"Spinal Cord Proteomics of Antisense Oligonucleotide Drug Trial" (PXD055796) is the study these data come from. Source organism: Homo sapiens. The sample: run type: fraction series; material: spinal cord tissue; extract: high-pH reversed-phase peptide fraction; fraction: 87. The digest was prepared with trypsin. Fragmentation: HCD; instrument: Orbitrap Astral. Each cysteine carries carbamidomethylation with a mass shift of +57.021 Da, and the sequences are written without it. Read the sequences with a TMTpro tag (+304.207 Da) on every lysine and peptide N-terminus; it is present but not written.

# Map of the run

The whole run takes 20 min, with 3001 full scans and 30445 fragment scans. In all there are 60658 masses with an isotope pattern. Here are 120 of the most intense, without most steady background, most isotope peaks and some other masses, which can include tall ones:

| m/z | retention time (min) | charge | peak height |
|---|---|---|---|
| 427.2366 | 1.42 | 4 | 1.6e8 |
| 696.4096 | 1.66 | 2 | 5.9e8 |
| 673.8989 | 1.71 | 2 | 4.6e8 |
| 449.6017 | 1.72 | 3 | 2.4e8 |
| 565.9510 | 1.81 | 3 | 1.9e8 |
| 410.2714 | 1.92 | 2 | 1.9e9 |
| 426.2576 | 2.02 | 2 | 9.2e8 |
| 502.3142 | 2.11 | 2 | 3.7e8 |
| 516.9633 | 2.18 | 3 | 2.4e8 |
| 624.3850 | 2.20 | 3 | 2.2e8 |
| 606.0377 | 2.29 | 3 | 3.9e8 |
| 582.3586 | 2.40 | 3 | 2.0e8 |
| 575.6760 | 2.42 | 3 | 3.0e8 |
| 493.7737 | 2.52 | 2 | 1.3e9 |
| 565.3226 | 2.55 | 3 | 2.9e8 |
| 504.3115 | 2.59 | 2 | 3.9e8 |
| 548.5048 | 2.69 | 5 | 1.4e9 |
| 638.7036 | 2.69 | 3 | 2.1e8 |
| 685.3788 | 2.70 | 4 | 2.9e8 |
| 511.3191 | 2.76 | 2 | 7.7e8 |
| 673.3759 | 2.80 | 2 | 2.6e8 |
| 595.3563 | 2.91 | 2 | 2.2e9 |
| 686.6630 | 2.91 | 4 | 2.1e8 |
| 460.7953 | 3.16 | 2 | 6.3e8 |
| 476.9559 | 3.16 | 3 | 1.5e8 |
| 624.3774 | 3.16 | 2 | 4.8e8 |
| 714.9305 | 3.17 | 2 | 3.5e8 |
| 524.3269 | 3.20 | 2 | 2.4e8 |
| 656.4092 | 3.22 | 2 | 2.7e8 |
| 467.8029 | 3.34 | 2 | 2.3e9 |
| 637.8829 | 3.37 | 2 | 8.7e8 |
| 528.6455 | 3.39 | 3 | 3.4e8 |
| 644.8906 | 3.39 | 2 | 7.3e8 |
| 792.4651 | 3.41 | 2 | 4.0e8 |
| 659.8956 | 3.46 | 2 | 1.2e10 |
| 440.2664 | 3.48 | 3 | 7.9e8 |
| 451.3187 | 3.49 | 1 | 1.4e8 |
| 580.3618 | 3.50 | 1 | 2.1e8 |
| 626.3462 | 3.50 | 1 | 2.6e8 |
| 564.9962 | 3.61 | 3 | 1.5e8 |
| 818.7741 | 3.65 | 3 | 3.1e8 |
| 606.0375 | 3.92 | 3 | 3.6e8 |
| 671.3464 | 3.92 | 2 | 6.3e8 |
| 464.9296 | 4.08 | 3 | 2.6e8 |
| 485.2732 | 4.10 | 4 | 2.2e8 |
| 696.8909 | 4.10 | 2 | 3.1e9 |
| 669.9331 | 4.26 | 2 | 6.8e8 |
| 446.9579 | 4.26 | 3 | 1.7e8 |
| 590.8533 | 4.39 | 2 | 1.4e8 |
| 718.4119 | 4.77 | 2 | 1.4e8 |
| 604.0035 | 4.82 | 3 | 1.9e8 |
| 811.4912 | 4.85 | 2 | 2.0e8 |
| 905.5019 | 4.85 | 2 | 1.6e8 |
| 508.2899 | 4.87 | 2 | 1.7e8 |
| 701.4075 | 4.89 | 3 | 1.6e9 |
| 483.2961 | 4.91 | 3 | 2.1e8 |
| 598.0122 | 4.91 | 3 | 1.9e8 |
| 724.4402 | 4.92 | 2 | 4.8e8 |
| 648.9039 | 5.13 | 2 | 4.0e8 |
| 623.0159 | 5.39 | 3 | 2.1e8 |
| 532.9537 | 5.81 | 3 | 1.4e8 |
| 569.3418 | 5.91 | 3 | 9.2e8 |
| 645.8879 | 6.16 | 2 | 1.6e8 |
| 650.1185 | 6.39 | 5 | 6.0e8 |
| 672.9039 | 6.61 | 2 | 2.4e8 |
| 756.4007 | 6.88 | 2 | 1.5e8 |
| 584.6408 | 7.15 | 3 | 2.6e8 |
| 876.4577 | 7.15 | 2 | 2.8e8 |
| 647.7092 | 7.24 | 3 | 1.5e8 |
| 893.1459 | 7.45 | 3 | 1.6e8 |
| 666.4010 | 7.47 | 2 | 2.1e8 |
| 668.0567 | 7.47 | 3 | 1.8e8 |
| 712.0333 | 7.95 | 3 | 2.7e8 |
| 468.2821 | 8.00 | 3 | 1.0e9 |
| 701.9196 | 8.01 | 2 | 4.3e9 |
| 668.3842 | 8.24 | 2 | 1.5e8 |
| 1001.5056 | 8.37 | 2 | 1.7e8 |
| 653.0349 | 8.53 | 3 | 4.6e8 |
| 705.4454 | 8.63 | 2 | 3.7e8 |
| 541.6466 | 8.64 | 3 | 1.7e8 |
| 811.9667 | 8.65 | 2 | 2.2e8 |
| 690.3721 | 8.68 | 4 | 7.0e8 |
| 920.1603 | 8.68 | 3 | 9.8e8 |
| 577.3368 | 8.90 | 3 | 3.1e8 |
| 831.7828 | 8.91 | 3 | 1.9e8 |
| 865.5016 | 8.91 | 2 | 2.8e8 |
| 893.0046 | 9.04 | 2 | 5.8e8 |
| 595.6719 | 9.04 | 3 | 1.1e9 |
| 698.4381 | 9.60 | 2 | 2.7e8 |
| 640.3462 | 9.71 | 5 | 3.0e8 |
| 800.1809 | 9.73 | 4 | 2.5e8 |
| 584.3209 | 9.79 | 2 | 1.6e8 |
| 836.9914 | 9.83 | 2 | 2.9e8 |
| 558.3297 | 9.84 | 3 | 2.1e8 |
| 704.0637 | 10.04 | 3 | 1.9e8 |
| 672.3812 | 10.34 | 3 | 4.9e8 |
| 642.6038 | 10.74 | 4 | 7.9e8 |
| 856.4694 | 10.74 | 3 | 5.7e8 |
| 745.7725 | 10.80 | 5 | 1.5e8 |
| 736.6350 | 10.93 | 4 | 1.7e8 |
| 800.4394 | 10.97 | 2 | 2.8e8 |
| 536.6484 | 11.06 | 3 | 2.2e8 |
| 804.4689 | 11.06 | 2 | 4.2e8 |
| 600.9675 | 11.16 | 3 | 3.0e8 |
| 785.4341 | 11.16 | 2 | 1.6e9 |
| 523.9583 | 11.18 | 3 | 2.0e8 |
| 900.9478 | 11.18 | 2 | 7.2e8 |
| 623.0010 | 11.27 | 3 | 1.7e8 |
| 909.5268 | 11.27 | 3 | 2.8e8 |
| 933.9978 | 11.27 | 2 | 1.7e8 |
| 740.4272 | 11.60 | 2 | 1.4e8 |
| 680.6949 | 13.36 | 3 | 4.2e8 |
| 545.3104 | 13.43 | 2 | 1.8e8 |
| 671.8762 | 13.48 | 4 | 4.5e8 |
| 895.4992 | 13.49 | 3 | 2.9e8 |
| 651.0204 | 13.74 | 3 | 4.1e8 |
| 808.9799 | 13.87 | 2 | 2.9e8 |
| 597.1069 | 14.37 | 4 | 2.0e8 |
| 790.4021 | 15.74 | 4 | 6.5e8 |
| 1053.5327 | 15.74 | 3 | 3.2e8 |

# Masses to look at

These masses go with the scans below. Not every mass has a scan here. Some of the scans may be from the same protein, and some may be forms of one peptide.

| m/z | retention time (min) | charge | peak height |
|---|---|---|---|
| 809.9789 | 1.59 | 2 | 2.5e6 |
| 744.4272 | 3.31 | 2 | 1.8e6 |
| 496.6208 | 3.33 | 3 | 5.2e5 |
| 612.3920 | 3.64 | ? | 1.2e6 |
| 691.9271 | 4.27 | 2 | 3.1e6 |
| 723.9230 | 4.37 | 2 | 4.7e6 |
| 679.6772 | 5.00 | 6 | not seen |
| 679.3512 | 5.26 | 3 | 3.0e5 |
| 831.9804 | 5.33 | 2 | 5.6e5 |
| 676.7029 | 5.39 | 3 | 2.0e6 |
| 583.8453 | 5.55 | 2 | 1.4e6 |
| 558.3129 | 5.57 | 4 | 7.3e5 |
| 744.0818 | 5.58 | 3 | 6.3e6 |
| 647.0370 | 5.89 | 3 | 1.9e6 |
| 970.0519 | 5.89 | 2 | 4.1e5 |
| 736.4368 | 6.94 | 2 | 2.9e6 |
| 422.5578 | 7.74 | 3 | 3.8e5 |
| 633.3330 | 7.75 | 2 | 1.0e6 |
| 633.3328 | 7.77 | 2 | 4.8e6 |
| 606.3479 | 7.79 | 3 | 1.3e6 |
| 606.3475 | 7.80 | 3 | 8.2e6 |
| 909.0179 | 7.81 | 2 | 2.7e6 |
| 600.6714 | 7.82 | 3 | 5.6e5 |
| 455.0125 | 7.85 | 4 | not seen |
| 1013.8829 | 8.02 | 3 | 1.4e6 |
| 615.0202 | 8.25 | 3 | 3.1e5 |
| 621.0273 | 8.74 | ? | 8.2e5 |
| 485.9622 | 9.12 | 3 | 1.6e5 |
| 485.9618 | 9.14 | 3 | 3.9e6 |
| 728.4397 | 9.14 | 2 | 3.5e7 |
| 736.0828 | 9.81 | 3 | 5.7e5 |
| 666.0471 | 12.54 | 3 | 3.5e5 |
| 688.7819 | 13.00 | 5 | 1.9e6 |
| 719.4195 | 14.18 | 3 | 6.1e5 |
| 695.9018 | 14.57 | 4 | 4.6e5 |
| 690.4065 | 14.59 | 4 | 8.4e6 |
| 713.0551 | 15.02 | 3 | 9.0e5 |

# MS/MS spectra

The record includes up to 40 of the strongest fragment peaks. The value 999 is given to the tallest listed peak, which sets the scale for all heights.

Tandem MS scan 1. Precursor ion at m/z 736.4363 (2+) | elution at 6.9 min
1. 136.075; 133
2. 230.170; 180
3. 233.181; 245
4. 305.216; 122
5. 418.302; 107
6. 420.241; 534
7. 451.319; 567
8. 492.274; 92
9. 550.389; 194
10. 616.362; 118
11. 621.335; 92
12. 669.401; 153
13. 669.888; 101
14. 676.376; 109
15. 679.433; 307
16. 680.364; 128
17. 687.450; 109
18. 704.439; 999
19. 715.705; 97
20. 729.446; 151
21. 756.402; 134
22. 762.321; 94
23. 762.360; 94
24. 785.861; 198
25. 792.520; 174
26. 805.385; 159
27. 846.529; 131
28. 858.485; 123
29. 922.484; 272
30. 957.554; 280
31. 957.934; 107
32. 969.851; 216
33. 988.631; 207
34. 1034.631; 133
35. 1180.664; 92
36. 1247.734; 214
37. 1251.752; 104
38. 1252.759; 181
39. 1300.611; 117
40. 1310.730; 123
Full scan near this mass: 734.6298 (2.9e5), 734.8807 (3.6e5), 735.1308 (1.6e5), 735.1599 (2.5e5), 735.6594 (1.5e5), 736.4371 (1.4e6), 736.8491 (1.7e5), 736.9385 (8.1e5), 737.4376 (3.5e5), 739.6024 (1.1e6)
Peptide call: DM[Oxidation]LLEVK - 0.99
From: Hexokinase-1 (HK1, P19367)
Matched peaks: 704.439 [precursor-CH4SO++], 451.319 [y1], 420.241 [b1], 679.433 [y3], 957.554 [b6-CH4SO], 922.484 [b5], 988.631 [y6-CH4SO], 550.389 [y2], 792.520 [y4], 729.446 [b4-CH4SO], 1034.631 [y6-H2O], 680.364 [b3], 858.485 [b5-CH4SO], 305.216 [intact tag], 616.362 [b3-CH4SO]

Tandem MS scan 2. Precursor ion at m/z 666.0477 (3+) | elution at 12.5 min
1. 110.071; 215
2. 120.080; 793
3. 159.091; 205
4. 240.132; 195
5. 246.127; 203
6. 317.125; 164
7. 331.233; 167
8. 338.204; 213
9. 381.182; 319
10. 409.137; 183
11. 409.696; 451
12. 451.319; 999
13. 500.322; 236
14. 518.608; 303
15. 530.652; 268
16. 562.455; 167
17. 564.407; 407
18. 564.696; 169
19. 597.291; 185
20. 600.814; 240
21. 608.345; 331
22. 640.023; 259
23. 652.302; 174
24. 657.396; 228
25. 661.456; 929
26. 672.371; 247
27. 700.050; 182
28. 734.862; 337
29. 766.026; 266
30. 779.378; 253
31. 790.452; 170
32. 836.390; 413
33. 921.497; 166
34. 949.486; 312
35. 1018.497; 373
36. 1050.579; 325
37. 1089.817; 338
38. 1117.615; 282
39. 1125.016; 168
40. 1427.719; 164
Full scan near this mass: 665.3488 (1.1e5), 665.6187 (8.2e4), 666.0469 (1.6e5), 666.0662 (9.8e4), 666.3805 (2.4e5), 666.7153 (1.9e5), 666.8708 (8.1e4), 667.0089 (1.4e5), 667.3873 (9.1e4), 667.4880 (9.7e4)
Peptide call: DEETGLCLLPLK - 0.99
From: Desmoplakin (DSP, P15924)
Matched peaks: 451.319 [y1], 661.456 [y3], 836.390 [b5], 564.407 [y2], 949.486 [b6], 779.378 [b4], 331.233 [y3++]

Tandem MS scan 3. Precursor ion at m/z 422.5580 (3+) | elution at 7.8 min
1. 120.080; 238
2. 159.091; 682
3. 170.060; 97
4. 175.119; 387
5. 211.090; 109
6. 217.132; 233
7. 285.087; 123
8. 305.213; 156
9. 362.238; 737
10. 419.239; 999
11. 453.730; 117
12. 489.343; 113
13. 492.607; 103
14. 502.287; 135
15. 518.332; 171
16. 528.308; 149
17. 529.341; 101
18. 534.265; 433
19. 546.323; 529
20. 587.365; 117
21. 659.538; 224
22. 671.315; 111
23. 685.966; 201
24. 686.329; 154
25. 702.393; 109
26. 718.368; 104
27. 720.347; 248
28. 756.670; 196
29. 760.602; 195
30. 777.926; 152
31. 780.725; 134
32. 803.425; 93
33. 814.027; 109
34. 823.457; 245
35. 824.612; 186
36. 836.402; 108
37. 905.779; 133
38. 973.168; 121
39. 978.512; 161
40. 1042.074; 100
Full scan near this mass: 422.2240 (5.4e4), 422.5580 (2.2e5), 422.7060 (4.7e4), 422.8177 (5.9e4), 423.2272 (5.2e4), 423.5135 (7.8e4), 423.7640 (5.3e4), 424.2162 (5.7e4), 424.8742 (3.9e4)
Peptide call: GPSWDPFR - 0.99
From: Heat shock protein beta-1 (HSPB1, P04792)
Matched peaks: 419.239 [y3], 362.238 [b1], 159.091 [Imm-W], 546.323 [b3], 534.265 [y4], 175.119 [y1], 720.347 [y5], 120.080 [Imm-F], 518.332 [a3], 305.213 [intact tag], 528.308 [b3-H2O]

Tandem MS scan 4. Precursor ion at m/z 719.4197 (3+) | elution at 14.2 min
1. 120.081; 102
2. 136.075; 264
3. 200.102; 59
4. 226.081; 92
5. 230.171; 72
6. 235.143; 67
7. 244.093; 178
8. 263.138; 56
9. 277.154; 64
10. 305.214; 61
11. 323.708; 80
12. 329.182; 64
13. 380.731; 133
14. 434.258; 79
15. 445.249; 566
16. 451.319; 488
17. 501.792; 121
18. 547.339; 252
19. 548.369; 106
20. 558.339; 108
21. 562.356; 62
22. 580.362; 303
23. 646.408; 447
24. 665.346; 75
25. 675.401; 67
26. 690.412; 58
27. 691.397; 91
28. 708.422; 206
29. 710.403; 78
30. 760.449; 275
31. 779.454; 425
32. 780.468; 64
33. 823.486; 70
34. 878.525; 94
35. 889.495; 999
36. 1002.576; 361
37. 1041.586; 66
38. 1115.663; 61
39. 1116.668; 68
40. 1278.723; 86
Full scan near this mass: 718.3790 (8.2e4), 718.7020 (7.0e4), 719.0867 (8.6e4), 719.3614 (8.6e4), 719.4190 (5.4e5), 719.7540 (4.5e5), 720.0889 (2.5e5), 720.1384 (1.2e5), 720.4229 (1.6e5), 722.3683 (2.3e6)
Peptide call: ELVNEIIYVAQEK - 0.99
From: Very large A-kinase anchor protein (CRYBG3, Q68DQ2)
Matched peaks: 889.495 [b5], 451.319 [y1], 646.408 [b3], 779.454 [y4], 1002.576 [b6], 580.362 [y2], 760.449 [b4], 136.075 [Imm-Y], 547.339 [b2], 708.422 [y3], 244.093 [int(NE)], 878.525 [y5], 226.081 [int(NE-H2O)], 691.397 [y3-NH3], 1278.723 [b8], 434.258 [b1], 1116.668 [b7 isotope], 235.143 [int(YV-CO)], 1041.586 [y6], 277.154 [int(IY)], 562.356 [y2-H2O], 1115.663 [b7], 305.214 [intact tag], 200.102 [int(AQ)], 690.412 [y3-H2O], 263.138 [int(YV)]

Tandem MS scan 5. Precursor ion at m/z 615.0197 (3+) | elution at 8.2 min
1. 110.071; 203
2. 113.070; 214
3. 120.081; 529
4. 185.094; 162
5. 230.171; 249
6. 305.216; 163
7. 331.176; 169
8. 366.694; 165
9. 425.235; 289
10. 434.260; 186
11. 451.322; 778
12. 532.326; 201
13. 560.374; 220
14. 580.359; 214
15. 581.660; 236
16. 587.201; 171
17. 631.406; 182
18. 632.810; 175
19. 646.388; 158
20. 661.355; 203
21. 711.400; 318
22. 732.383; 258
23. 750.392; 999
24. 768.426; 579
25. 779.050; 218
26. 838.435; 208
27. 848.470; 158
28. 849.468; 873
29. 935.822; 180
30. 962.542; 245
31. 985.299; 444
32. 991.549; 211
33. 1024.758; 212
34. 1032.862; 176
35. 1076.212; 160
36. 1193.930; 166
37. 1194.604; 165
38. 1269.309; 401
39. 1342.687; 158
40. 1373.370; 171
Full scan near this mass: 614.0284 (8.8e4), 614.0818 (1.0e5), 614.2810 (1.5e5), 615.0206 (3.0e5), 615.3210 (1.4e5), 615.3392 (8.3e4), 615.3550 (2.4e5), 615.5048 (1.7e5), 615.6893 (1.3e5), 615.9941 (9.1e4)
Peptide call: TEGSAVILGMEK - 0.99
From: Very large A-kinase anchor protein (CRYBG3, Q68DQ2)
Matched peaks: 750.392 [b5], 849.468 [b6], 451.322 [y1], 768.426 [y4], 711.400 [y3], 732.383 [b5-H2O], 962.542 [b7], 580.359 [y2], 661.355 [b4-H2O]

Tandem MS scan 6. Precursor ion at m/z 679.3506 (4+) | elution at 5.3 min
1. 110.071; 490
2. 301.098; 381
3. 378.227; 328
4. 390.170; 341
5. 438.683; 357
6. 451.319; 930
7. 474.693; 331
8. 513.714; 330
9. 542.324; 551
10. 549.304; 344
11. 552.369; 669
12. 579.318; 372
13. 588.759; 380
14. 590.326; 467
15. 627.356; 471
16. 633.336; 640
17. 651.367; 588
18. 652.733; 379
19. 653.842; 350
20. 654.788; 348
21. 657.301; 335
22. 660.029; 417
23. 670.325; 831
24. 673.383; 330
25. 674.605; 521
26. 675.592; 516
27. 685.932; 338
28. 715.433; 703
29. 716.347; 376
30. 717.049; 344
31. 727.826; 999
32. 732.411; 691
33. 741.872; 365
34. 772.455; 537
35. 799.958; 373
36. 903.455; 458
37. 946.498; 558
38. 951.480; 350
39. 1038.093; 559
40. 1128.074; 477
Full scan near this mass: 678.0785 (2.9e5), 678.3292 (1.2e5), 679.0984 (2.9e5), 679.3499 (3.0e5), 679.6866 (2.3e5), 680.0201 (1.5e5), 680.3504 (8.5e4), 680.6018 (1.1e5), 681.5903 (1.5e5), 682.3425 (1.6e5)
Peptide call: none found

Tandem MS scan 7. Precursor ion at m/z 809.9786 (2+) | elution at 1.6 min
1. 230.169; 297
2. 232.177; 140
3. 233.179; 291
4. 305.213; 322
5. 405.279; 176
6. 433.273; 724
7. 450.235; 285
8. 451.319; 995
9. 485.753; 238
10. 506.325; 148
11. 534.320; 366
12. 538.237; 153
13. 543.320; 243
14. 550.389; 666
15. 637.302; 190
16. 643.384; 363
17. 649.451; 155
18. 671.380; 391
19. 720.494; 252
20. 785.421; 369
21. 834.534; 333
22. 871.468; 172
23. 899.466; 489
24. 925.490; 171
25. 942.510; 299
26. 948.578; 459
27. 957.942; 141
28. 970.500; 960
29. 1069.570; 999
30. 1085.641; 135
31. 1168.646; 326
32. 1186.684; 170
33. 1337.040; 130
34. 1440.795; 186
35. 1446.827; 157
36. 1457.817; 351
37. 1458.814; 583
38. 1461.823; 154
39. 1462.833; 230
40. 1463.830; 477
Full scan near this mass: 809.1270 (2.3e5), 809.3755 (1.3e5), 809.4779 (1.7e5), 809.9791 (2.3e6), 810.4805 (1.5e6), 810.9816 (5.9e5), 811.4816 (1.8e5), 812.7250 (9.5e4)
Peptide call: QTHNNAVVK - 0.99
From: Hexokinase-1 (HK1, P19367)
Matched peaks: 1069.570 [b7], 451.319 [y1], 970.500 [b6], 433.273 [b1], 550.389 [y2], 899.466 [b5], 948.578 [y6], 671.380 [b3], 785.421 [b4], 534.320 [b2], 643.384 [a3], 834.534 [y5], 1168.646 [b8], 305.213 [intact tag], 942.510 [a6], 450.235 [b5++], 720.494 [y4], 543.320 [y7++], 485.753 [b6++], 405.279 [a1], 871.468 [a5], 1186.684 [y8], 649.451 [y3], 506.325 [a2], 1085.641 [y7]

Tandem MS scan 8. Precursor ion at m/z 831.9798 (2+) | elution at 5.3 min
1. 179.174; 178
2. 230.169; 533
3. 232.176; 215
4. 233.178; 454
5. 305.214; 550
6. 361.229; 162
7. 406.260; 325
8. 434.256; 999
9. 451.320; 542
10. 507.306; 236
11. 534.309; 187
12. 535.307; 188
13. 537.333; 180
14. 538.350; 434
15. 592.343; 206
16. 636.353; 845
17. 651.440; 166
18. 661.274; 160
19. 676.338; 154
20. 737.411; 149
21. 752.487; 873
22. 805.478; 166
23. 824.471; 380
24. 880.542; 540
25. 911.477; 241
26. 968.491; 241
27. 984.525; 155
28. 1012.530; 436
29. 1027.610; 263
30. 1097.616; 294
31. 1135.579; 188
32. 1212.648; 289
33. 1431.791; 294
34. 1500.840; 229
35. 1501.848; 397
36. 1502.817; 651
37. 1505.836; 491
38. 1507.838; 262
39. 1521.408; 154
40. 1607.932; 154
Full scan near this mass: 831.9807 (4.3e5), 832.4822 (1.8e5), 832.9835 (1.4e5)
Peptide call: ETTFGATLSK - 0.99
From: Oligodendrocyte-myelin glycoprotein (OMG, P23515)
Matched peaks: 434.256 [b1], 752.487 [y4], 636.353 [b3], 305.214 [intact tag], 451.320 [y1], 880.542 [y6], 1012.530 [b7], 538.350 [y2], 406.260 [a1], 1212.648 [b9], 1027.610 [y7], 911.477 [b6], 507.306 [a2], 535.307 [b2], 651.440 [y3]

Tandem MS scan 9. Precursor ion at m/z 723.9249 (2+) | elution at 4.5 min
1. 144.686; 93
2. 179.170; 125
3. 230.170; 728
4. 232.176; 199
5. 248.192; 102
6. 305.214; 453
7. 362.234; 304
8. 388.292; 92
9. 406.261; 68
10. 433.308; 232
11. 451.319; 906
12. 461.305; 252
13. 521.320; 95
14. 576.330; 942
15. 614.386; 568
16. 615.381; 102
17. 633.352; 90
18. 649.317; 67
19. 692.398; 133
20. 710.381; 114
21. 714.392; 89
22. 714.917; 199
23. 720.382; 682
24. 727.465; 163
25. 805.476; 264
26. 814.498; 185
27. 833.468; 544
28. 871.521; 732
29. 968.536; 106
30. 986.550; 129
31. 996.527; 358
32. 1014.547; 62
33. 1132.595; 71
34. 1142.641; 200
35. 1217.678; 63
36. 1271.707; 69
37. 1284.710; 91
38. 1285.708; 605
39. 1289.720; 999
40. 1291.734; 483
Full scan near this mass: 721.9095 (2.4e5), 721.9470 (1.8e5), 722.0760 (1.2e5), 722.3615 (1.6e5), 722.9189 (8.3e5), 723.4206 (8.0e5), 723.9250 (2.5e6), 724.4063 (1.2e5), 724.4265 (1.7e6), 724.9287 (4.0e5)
Peptide call: GVDGSLYK - 0.99
From: Hexokinase-1 (HK1, P19367)
Matched peaks: 576.330 [b3], 451.319 [y1], 871.521 [y5], 720.382 [b5], 614.386 [y2], 833.468 [b6], 305.214 [intact tag], 996.527 [b7], 362.234 [b1], 805.476 [a6], 461.305 [b2], 433.308 [a2], 714.917 [precursor-H2O++], 814.498 [y4], 727.465 [y3], 986.550 [y6], 968.536 [y6-H2O], 633.352 [b4]

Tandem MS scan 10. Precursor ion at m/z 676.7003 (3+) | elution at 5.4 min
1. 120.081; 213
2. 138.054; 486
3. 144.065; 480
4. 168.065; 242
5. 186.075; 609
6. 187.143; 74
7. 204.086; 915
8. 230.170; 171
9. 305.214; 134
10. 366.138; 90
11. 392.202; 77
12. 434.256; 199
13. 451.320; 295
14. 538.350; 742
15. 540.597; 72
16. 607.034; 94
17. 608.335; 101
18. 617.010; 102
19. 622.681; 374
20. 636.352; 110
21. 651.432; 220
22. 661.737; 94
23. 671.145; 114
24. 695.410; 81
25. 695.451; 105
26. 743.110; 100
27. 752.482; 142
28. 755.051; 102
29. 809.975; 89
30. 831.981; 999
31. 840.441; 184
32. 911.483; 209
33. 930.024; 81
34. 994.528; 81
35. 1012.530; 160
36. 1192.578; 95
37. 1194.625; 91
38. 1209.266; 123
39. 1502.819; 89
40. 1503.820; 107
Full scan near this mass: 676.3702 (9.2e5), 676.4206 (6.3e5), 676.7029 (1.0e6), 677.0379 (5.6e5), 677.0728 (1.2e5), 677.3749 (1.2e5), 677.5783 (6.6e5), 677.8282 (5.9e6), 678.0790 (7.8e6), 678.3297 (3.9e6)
Peptide call: ETTFGATLSK with O-linked sugar of composition HexNAc1Hex1 (+365.132 Da) (unlocalised) - 0.90
From: Oligodendrocyte-myelin glycoprotein (OMG, P23515)
Matched peaks: 831.981 [Y0++], 204.086 [ox HexNAc], 538.350 [y2], 186.075 [ox HexNAc-H2O], 138.054 [ox HexNAc fragment], 144.065 [ox HexNAc fragment], 622.681 [Y1+++], 451.320 [y1], 168.065 [ox HexNAc-2H2O], 651.432 [y3], 120.081 [Imm-F], 911.483 [b6], 434.256 [b1], 840.441 [b5], 1012.530 [b7], 752.482 [y4], 305.214 [intact tag], 636.352 [b3], 1194.625 [b9-H2O], 366.138 [ox HexHexNAc]

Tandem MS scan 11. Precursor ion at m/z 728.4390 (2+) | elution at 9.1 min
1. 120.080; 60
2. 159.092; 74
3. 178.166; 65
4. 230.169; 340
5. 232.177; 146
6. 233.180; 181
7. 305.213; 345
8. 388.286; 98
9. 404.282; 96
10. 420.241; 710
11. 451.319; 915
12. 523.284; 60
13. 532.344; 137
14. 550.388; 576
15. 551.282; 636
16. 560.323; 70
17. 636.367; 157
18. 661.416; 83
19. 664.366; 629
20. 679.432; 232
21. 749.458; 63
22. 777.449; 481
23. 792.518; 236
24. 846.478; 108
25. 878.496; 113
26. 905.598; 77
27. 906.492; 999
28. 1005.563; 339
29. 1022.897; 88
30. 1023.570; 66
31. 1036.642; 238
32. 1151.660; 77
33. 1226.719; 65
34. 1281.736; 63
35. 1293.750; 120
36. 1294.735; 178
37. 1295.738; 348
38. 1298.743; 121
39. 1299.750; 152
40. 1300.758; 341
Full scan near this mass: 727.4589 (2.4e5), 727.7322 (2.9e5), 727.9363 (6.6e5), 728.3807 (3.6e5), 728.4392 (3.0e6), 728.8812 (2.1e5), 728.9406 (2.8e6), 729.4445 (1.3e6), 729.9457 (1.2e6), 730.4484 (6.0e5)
Compared with scan 1, the neutral mass is about 15.99 Da lighter. The peaks in common include scan 1's b1, y1, y2, y3 and y4. Shifted by that mass: scan 1's b3 to 664.366, b5 to 906.492.
Peptide call: DMLLEVK - 0.99
From: Hexokinase-1 (HK1, P19367)
Matched peaks: 906.492 [b5], 451.319 [y1], 420.241 [b1], 551.282 [b2], 664.366 [b3], 550.388 [y2], 777.449 [b4], 305.213 [intact tag], 1005.563 [b6], 1036.642 [y6], 792.518 [y4], 679.432 [y3], 636.367 [a3], 878.496 [a5], 661.416 [y3-H2O], 905.598 [y5], 749.458 [a4], 523.284 [a2]

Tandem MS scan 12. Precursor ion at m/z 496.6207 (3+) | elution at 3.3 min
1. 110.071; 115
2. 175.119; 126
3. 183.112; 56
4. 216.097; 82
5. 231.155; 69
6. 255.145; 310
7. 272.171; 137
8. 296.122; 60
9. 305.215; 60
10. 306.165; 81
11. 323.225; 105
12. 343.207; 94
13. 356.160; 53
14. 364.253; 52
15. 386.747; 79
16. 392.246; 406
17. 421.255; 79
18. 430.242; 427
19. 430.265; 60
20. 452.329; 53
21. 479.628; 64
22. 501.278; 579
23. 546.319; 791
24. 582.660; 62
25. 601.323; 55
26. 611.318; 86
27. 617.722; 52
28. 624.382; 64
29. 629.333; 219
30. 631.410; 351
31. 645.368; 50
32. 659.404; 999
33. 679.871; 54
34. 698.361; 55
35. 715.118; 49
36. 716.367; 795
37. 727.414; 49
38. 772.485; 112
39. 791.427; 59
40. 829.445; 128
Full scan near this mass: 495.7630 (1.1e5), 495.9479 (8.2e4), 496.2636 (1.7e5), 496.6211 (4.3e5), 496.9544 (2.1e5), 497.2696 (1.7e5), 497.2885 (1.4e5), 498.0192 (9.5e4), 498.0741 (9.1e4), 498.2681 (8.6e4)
Peptide call: SPGIISQASAPR - 0.99
From: Dematin (DMTN, Q08495)
Matched peaks: 659.404 [b4], 716.367 [y7], 546.319 [b3], 501.278 [y5], 430.242 [y4], 392.246 [b1], 631.410 [a4], 255.145 [y2-NH3], 629.333 [y6], 272.171 [y2], 829.445 [y8], 175.119 [y1], 772.485 [b5], 343.207 [y3], 611.318 [y6-H2O], 216.097 [int(SQ)], 306.165 [y6-H2O++], 305.215 [intact tag], 698.361 [y7-H2O], 364.253 [a1]

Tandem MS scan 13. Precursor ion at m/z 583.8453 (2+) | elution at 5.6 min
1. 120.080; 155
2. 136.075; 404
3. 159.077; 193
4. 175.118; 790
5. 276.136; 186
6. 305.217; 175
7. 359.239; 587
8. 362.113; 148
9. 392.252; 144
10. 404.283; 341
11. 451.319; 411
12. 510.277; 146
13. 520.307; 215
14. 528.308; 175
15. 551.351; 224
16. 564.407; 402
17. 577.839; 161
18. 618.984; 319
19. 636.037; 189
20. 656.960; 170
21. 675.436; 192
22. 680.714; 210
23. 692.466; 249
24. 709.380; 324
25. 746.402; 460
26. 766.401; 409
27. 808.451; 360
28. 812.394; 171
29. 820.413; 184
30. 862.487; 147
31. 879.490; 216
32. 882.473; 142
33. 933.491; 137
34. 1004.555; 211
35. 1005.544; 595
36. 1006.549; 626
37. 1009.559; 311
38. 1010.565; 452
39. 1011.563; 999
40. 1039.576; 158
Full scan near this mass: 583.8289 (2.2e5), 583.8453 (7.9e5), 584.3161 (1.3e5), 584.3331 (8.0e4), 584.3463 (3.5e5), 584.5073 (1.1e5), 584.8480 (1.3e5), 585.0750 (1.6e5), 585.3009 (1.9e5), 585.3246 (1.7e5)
Peptide call: VFQEALR - 0.95
From: Protein unc-45 homolog A (UNC45A, Q9H3U1)
Matched peaks: 175.118 [y1], 359.239 [y3], 808.451 [b4], 404.283 [b1], 551.351 [b2], 879.490 [b5], 120.080 [Imm-F]

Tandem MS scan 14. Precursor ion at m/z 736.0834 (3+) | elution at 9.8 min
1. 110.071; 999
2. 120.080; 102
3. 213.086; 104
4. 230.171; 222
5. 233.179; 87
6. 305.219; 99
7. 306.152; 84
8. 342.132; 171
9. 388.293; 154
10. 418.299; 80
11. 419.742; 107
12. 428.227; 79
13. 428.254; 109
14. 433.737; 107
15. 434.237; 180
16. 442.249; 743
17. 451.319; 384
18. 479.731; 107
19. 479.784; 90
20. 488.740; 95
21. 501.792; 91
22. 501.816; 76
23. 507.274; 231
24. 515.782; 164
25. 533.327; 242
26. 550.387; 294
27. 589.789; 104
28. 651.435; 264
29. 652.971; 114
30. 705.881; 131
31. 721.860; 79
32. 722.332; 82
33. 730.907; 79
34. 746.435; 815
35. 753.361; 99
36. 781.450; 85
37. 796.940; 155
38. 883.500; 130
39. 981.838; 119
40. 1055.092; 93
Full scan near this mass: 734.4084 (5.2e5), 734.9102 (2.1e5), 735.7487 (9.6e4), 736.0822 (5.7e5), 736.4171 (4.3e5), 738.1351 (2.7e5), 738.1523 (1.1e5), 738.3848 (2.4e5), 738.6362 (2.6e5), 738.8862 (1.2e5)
Peptide call: LDVNHFAPDELTVK - 0.99
From: Heat shock protein beta-1 (HSPB1, P04792)
Matched peaks: 110.071 [Imm-H], 746.435 [b4], 442.249 [b5++], 451.319 [y1], 550.387 [y2], 651.435 [y3], 533.327 [b2], 507.274 [b6-NH3++], 515.782 [b6++], 883.500 [b5], 433.737 [b5-NH3++], 213.086 [int(PD)], 120.080 [Imm-F], 418.299 [b1], 721.860 [b10++], 730.907 [y10++]

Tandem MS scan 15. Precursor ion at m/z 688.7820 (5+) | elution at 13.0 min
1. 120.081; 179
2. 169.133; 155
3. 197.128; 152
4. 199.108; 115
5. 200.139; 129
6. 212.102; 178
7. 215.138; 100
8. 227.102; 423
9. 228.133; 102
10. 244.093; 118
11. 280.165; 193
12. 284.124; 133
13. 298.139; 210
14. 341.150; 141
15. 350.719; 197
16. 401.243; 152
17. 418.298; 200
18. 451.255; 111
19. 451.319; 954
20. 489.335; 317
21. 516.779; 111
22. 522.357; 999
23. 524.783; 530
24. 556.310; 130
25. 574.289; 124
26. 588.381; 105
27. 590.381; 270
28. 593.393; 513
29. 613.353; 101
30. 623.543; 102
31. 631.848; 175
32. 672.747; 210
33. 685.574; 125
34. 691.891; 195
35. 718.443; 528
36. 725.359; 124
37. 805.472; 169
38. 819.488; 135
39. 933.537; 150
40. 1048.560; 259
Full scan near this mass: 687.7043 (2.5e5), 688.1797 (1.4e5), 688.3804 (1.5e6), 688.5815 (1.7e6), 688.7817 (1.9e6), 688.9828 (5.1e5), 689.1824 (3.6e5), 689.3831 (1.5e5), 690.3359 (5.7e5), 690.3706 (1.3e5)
Peptide call: LATQSNEITIPVTFESRAQ[Deamidated]LGGPEAAK selected as M+2 - 0.80; LATQSNEITIPVTFESRAQLGGPEAAK selected as M+3 - 0.10
The 1 Da shift has two readings: isotope or deamidation.
From: Heat shock protein beta-1 (HSPB1, P04792)
Matched peaks under the best match: 522.357 [y2], 451.319 [y1], 718.443 [b4], 593.393 [y3], 227.102 [int(PE)], 489.335 [b2], 590.381 [b3], 1048.560 [b7], 298.139 [int(PEA)], 418.298 [b1], 120.081 [Imm-F], 212.102 [int(GGP)], 805.472 [b5], 169.133 [int(PV-CO)], 401.243 [y5-H2O++], 197.128 [int(PV)], 933.537 [y7], 819.488 [y5], 284.124 [int(GPE)], 574.289 [int(PVTFE)], 244.093 [int(NE)], 199.108 [int(PE-CO)], 228.133 [int(LGG)], 215.138 [int(IT)]

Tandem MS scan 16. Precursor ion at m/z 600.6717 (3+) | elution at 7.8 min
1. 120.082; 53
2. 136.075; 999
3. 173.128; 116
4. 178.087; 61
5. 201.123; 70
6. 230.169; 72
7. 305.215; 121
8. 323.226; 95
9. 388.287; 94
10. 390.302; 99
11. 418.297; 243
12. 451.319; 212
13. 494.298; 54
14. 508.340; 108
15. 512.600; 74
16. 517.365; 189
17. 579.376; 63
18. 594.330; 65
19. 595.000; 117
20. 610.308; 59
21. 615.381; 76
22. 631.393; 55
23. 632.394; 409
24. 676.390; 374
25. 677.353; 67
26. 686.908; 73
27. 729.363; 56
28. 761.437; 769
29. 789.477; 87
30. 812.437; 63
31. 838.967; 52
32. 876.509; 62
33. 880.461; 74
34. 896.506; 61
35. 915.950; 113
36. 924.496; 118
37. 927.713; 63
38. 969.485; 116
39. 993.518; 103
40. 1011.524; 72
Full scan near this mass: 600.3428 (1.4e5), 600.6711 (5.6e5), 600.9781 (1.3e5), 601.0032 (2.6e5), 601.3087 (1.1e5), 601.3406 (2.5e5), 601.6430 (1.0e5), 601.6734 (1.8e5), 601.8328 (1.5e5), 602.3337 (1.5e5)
Peptide call: LVDEYSLN[Ammonia-loss]AGK - 0.75; something unlisted - 0.25
From: Hexokinase-1 (HK1, P19367), if the peptide is right
Matched peaks: 136.075 [Imm-Y], 761.437 [b4], 632.394 [b3], 676.390 [y4], 418.297 [b1], 451.319 [y1], 517.365 [b2], 305.215 [intact tag], 924.496 [b5], 595.000 [precursor-NH3+++], 173.128 [int(SL-CO)], 508.340 [y2], 993.518 [b6-H2O], 390.302 [a1], 789.477 [y5], 1011.524 [b6], 201.123 [int(SL)], 579.376 [y3], 876.509 [y6], 896.506 [a5]

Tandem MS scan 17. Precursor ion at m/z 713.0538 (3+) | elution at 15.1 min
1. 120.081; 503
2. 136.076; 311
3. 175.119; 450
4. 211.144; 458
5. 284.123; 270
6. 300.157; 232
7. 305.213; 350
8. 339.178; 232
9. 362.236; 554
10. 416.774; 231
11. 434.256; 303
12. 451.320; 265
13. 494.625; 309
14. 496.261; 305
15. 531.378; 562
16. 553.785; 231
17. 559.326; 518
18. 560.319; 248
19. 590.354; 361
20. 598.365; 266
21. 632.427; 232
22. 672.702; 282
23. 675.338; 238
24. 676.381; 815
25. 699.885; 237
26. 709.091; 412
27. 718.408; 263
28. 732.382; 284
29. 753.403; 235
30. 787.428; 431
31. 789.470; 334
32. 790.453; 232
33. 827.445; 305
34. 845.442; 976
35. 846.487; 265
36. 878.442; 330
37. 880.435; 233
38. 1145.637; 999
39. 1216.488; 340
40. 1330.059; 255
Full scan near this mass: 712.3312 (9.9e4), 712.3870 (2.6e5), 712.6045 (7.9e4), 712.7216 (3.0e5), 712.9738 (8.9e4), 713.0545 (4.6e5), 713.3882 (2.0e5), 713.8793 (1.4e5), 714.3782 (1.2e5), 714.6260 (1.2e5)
Peptide call: ELELQFDLGNLLASDR - 0.90
From: Ribosome biogenesis regulatory protein homolog (RRS1, Q15050)
Matched peaks: 845.442 [y8], 676.381 [b3], 120.081 [Imm-F], 175.119 [y1], 305.213 [intact tag], 789.470 [b4], 827.445 [y8-H2O], 434.256 [b1]

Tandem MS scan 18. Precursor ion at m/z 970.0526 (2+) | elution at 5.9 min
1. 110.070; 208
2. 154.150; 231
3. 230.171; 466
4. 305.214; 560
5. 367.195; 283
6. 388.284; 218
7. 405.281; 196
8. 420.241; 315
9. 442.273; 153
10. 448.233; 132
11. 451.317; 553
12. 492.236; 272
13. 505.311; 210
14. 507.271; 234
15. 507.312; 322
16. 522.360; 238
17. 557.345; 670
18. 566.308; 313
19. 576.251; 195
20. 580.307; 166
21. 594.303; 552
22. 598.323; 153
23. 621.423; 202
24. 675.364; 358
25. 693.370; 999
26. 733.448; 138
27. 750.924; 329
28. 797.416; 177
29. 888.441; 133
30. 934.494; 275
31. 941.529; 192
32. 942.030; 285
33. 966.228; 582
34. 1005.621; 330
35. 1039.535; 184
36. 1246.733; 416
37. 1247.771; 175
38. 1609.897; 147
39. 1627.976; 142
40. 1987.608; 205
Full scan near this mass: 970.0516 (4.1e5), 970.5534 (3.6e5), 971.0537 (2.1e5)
Peptide call: DSSVPGSPSSIVAK - 0.99
From: Dematin (DMTN, Q08495)
Matched peaks: 693.370 [b4], 305.214 [intact tag], 451.317 [y1], 594.303 [b3], 1246.733 [y10], 675.364 [b4-H2O], 1005.621 [y7], 420.241 [b1], 566.308 [a3], 522.360 [y2], 507.271 [b2], 621.423 [y3]

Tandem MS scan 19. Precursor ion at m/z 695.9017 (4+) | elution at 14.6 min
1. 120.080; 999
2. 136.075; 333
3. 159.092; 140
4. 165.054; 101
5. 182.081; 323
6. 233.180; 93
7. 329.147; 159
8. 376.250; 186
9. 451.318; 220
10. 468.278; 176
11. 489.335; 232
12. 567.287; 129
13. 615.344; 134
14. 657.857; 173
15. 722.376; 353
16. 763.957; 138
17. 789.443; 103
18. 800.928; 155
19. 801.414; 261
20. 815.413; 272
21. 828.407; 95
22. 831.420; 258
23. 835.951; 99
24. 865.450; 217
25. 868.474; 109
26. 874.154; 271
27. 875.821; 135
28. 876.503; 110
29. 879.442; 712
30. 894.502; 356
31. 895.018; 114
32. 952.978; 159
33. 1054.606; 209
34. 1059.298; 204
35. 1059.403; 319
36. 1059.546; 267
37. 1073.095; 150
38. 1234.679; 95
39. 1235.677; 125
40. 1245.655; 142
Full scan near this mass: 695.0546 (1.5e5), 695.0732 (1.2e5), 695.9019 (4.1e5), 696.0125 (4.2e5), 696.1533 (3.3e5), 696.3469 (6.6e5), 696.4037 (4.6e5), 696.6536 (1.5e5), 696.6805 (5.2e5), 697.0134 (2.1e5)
Peptide call: ALFEEVPELLTEAEKK plus a sodium ion in place of a proton (+21.982 Da), site not determined - 0.35; something unlisted - 0.65
From: Bifunctional purine biosynthesis protein ATIC (ATIC, P31939), if the peptide is right
Matched peaks: 120.080 [Imm-F], 489.335 [b2], 451.318 [y1], 376.250 [b1], 1073.095 [y13++]

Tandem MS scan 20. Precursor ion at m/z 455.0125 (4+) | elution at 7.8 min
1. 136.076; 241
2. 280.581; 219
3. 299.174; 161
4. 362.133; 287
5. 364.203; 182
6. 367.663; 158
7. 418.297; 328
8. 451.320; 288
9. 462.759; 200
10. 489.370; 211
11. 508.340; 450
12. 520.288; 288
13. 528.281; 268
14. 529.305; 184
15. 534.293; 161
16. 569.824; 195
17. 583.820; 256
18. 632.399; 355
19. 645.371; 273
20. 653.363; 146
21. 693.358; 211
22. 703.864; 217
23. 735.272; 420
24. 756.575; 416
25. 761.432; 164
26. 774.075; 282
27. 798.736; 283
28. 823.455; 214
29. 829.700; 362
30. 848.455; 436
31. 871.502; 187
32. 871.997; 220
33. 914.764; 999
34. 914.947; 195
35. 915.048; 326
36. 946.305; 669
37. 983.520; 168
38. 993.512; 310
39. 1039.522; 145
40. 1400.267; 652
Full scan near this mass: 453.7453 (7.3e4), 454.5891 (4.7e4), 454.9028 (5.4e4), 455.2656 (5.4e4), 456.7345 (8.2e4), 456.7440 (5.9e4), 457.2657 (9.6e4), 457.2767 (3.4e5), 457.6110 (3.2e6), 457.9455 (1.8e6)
Peptide call: LVDEYSLNAGK - 0.99
From: Hexokinase-1 (HK1, P19367)
Matched peaks: 508.340 [y2], 632.399 [b3], 418.297 [b1], 993.512 [b6-H2O], 520.288 [y7-NH3++], 451.320 [y1], 136.076 [Imm-Y], 489.370 [a2], 761.432 [b4]

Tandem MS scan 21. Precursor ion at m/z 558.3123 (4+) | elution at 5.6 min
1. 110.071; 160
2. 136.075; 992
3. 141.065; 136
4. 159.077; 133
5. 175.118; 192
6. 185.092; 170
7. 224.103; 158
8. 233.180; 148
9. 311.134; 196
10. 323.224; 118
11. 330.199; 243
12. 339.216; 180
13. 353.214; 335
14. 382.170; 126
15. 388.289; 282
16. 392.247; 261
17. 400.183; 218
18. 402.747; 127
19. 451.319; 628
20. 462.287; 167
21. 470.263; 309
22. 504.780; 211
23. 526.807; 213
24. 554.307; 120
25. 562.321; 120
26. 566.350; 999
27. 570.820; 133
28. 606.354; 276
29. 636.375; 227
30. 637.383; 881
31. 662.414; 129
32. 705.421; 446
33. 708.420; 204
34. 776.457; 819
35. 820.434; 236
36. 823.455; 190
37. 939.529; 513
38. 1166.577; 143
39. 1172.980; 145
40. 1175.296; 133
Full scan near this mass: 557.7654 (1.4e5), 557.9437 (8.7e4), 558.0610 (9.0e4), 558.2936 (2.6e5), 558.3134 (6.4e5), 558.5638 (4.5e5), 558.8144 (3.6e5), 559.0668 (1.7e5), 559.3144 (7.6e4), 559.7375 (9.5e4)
Peptide call: R[Deamidated]SGVAYIAAPSGSAADK - 0.90
From: Bifunctional purine biosynthesis protein ATIC (ATIC, P31939)
Matched peaks: 566.350 [y2], 136.075 [Imm-Y], 637.383 [y3], 776.457 [b5], 451.319 [y1], 939.529 [b6], 705.421 [b4], 353.214 [b4++], 470.263 [b6++], 606.354 [b3], 400.183 [int(PSGSA)], 526.807 [b7++], 708.420 [y4], 185.092 [int(PS)], 141.065 [int(SA-H2O)], 159.077 [int(SA)], 562.321 [b8++], 554.307 [y9++]

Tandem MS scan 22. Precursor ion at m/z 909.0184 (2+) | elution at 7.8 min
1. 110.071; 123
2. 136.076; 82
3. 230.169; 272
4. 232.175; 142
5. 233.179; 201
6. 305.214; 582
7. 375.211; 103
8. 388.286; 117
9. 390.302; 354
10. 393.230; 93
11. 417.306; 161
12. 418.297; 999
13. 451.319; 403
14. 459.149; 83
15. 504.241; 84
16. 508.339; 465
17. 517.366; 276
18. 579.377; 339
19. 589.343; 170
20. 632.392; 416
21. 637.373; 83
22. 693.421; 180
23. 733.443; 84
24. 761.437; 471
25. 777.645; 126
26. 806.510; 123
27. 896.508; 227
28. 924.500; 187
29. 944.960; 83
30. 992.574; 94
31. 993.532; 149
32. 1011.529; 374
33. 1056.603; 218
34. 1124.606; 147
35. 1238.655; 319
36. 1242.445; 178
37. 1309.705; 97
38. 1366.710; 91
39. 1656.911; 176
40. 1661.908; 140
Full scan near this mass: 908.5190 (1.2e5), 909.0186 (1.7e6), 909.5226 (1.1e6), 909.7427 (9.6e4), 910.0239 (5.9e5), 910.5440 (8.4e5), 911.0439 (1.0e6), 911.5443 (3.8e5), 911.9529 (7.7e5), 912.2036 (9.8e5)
The same neutral mass as scan 20, at another charge and at about the same time. Shared peaks include scan 20's b1, b3, b4, y1 and y2.
Peptide call: LVDEYSLNAGK - 0.99
From: Hexokinase-1 (HK1, P19367)
Matched peaks: 418.297 [b1], 305.214 [intact tag], 761.437 [b4], 508.339 [y2], 632.392 [b3], 451.319 [y1], 1011.529 [b6], 390.302 [a1], 579.377 [y3], 1238.655 [b8], 517.366 [b2], 896.508 [a5], 1056.603 [y7], 924.500 [b5], 693.421 [y4], 993.532 [b6-H2O], 1124.606 [b7], 806.510 [y5], 1309.705 [b9], 1366.710 [b10], 733.443 [a4], 136.076 [Imm-Y]

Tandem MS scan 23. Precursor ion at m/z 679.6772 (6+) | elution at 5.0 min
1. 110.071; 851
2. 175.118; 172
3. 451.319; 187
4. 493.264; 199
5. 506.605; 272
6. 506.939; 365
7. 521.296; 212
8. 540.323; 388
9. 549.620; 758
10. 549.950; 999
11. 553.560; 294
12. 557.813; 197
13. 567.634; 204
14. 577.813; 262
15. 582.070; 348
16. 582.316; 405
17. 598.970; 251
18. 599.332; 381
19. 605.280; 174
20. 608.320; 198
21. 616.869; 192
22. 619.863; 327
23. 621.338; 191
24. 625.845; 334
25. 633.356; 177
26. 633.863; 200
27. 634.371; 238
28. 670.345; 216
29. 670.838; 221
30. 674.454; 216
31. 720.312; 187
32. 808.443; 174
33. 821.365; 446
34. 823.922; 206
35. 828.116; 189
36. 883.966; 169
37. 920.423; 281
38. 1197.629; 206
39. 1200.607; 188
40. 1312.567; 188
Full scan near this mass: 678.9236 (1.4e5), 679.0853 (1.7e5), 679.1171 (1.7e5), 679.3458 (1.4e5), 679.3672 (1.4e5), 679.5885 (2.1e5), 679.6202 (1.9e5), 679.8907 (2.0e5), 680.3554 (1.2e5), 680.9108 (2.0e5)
Peptide call: unidentified

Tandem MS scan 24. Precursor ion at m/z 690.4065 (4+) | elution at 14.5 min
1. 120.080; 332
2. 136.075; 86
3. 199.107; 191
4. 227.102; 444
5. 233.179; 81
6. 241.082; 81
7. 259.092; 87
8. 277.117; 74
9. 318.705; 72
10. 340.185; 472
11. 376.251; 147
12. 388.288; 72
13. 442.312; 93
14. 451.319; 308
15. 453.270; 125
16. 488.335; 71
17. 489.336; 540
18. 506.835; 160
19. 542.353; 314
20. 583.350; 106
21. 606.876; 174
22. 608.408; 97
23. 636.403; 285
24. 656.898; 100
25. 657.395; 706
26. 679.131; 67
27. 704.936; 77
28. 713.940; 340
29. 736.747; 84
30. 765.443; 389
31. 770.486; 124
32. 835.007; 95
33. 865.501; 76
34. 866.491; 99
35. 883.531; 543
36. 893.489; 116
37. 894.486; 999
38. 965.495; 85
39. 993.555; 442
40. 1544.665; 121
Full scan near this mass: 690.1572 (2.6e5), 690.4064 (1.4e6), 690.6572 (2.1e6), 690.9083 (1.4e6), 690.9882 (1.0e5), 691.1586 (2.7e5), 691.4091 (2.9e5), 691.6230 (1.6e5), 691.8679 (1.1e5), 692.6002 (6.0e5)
Peptide call: ALFEEVPELLTEAEKK - 0.99
From: Bifunctional purine biosynthesis protein ATIC (ATIC, P31939)
Matched peaks: 894.486 [b5], 657.395 [y6++], 883.531 [y10++], 489.336 [b2], 340.185 [int(PEL)], 227.102 [int(PE)], 993.555 [b6], 765.443 [b4], 713.940 [y7++], 120.080 [Imm-F], 542.353 [y4++], 451.319 [y1], 636.403 [b3], 199.107 [int(PE-CO)], 606.876 [y5++], 506.835 [y3++], 376.251 [b1], 453.270 [int(PELL)], 770.486 [y8++], 866.491 [a5], 608.408 [a3], 835.007 [y9++], 442.312 [y2++], 259.092 [int(EE)], 241.082 [int(EE-H2O)], 704.936 [y7-H2O++], 277.117 [int(FE)]

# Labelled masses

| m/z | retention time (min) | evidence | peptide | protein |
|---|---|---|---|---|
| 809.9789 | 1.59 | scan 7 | QTHNNAVVK | HK1 |
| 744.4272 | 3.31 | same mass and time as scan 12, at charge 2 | SPGIISQASAPR | DMTN |
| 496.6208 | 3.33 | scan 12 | SPGIISQASAPR | DMTN |
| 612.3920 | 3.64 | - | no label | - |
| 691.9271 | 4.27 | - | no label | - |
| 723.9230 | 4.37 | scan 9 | GVDGSLYK | HK1 |
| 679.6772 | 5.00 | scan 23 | no label | - |
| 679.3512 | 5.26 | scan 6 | no label | - |
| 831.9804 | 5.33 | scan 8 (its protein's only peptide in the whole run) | ETTFGATLSK | OMG (rests on one peptide) |
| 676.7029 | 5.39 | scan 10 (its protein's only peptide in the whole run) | ETTFGATLSK, carrying O-linked sugar of composition HexNAc1Hex1 (+365.132 Da) at an undetermined site | OMG (rests on one peptide) |
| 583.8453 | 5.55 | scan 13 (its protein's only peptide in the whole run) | VFQEALR | UNC45A (rests on one peptide) |
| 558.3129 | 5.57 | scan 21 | R[Deamidated]SGVAYIAAPSGSAADK | ATIC |
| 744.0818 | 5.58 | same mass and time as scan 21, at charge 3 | R[Deamidated]SGVAYIAAPSGSAADK | ATIC |
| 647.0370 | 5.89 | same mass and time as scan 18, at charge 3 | DSSVPGSPSSIVAK | DMTN |
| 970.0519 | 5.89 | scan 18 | DSSVPGSPSSIVAK | DMTN |
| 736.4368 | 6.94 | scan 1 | DM[Oxidation]LLEVK | HK1 |
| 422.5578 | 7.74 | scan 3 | GPSWDPFR | HSPB1 |
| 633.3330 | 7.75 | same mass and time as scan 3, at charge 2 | GPSWDPFR | HSPB1 |
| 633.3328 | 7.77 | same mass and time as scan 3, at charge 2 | GPSWDPFR | HSPB1 |
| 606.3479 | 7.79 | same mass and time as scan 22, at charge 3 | LVDEYSLNAGK | HK1 |
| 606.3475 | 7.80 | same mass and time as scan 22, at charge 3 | LVDEYSLNAGK | HK1 |
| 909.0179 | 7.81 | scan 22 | LVDEYSLNAGK | HK1 |
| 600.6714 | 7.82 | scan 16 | LVDEYSLN[Ammonia-loss]AGK (uncertain) | HK1, if the peptide is right |
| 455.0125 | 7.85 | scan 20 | LVDEYSLNAGK | HK1 |
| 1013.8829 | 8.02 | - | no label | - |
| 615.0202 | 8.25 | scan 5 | TEGSAVILGMEK | CRYBG3 |
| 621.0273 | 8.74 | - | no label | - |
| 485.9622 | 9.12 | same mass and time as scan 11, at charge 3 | DMLLEVK | HK1 |
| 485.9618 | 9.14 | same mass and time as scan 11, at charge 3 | DMLLEVK | HK1 |
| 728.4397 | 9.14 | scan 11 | DMLLEVK | HK1 |
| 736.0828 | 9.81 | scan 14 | LDVNHFAPDELTVK | HSPB1 |
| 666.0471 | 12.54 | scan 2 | DEETGLCLLPLK | DSP |
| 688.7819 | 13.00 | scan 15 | LATQSNEITIPVTFESRAQ[Deamidated]LGGPEAAK selected as M+2 (uncertain) | HSPB1 |
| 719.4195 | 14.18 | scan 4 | ELVNEIIYVAQEK | CRYBG3 |
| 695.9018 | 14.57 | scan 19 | ALFEEVPELLTEAEKK, carrying a sodium ion in place of a proton (+21.982 Da) at an undetermined site (only a guess) | ATIC, if the peptide is right |
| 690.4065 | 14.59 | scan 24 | ALFEEVPELLTEAEKK | ATIC |
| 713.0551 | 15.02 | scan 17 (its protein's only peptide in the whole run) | ELELQFDLGNLLASDR | RRS1 (rests on one peptide) |

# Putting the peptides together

- Scans 1, 7, 9, 11, 20 and 22: 4 peptides of Hexokinase-1 (HK1, P19367). These scans cover residues 411-418, 482-488, 502-510 and 728-738 of its 917 residues. Scan 16 may belong here too.
- Scans 3, 14 and 15: 3 peptides of Heat shock protein beta-1 (HSPB1, P04792). These scans cover residues 13-20, 99-112 and 172-198 of its 205 residues.
- Scans 4 and 5: 2 peptides of Very large A-kinase anchor protein (CRYBG3, Q68DQ2). These scans cover residues 1307-1319 and 1609-1620 of its 2970 residues.
- Scans 12 and 18: 2 peptides of Dematin (DMTN, Q08495). These scans cover residues 20-33 and 105-116 of its 405 residues.
- Scans 21 and 24: 2 peptides of Bifunctional purine biosynthesis protein ATIC (ATIC, P31939). These scans cover residues 510-525 and 553-569 of its 592 residues. Scan 19 may belong here too.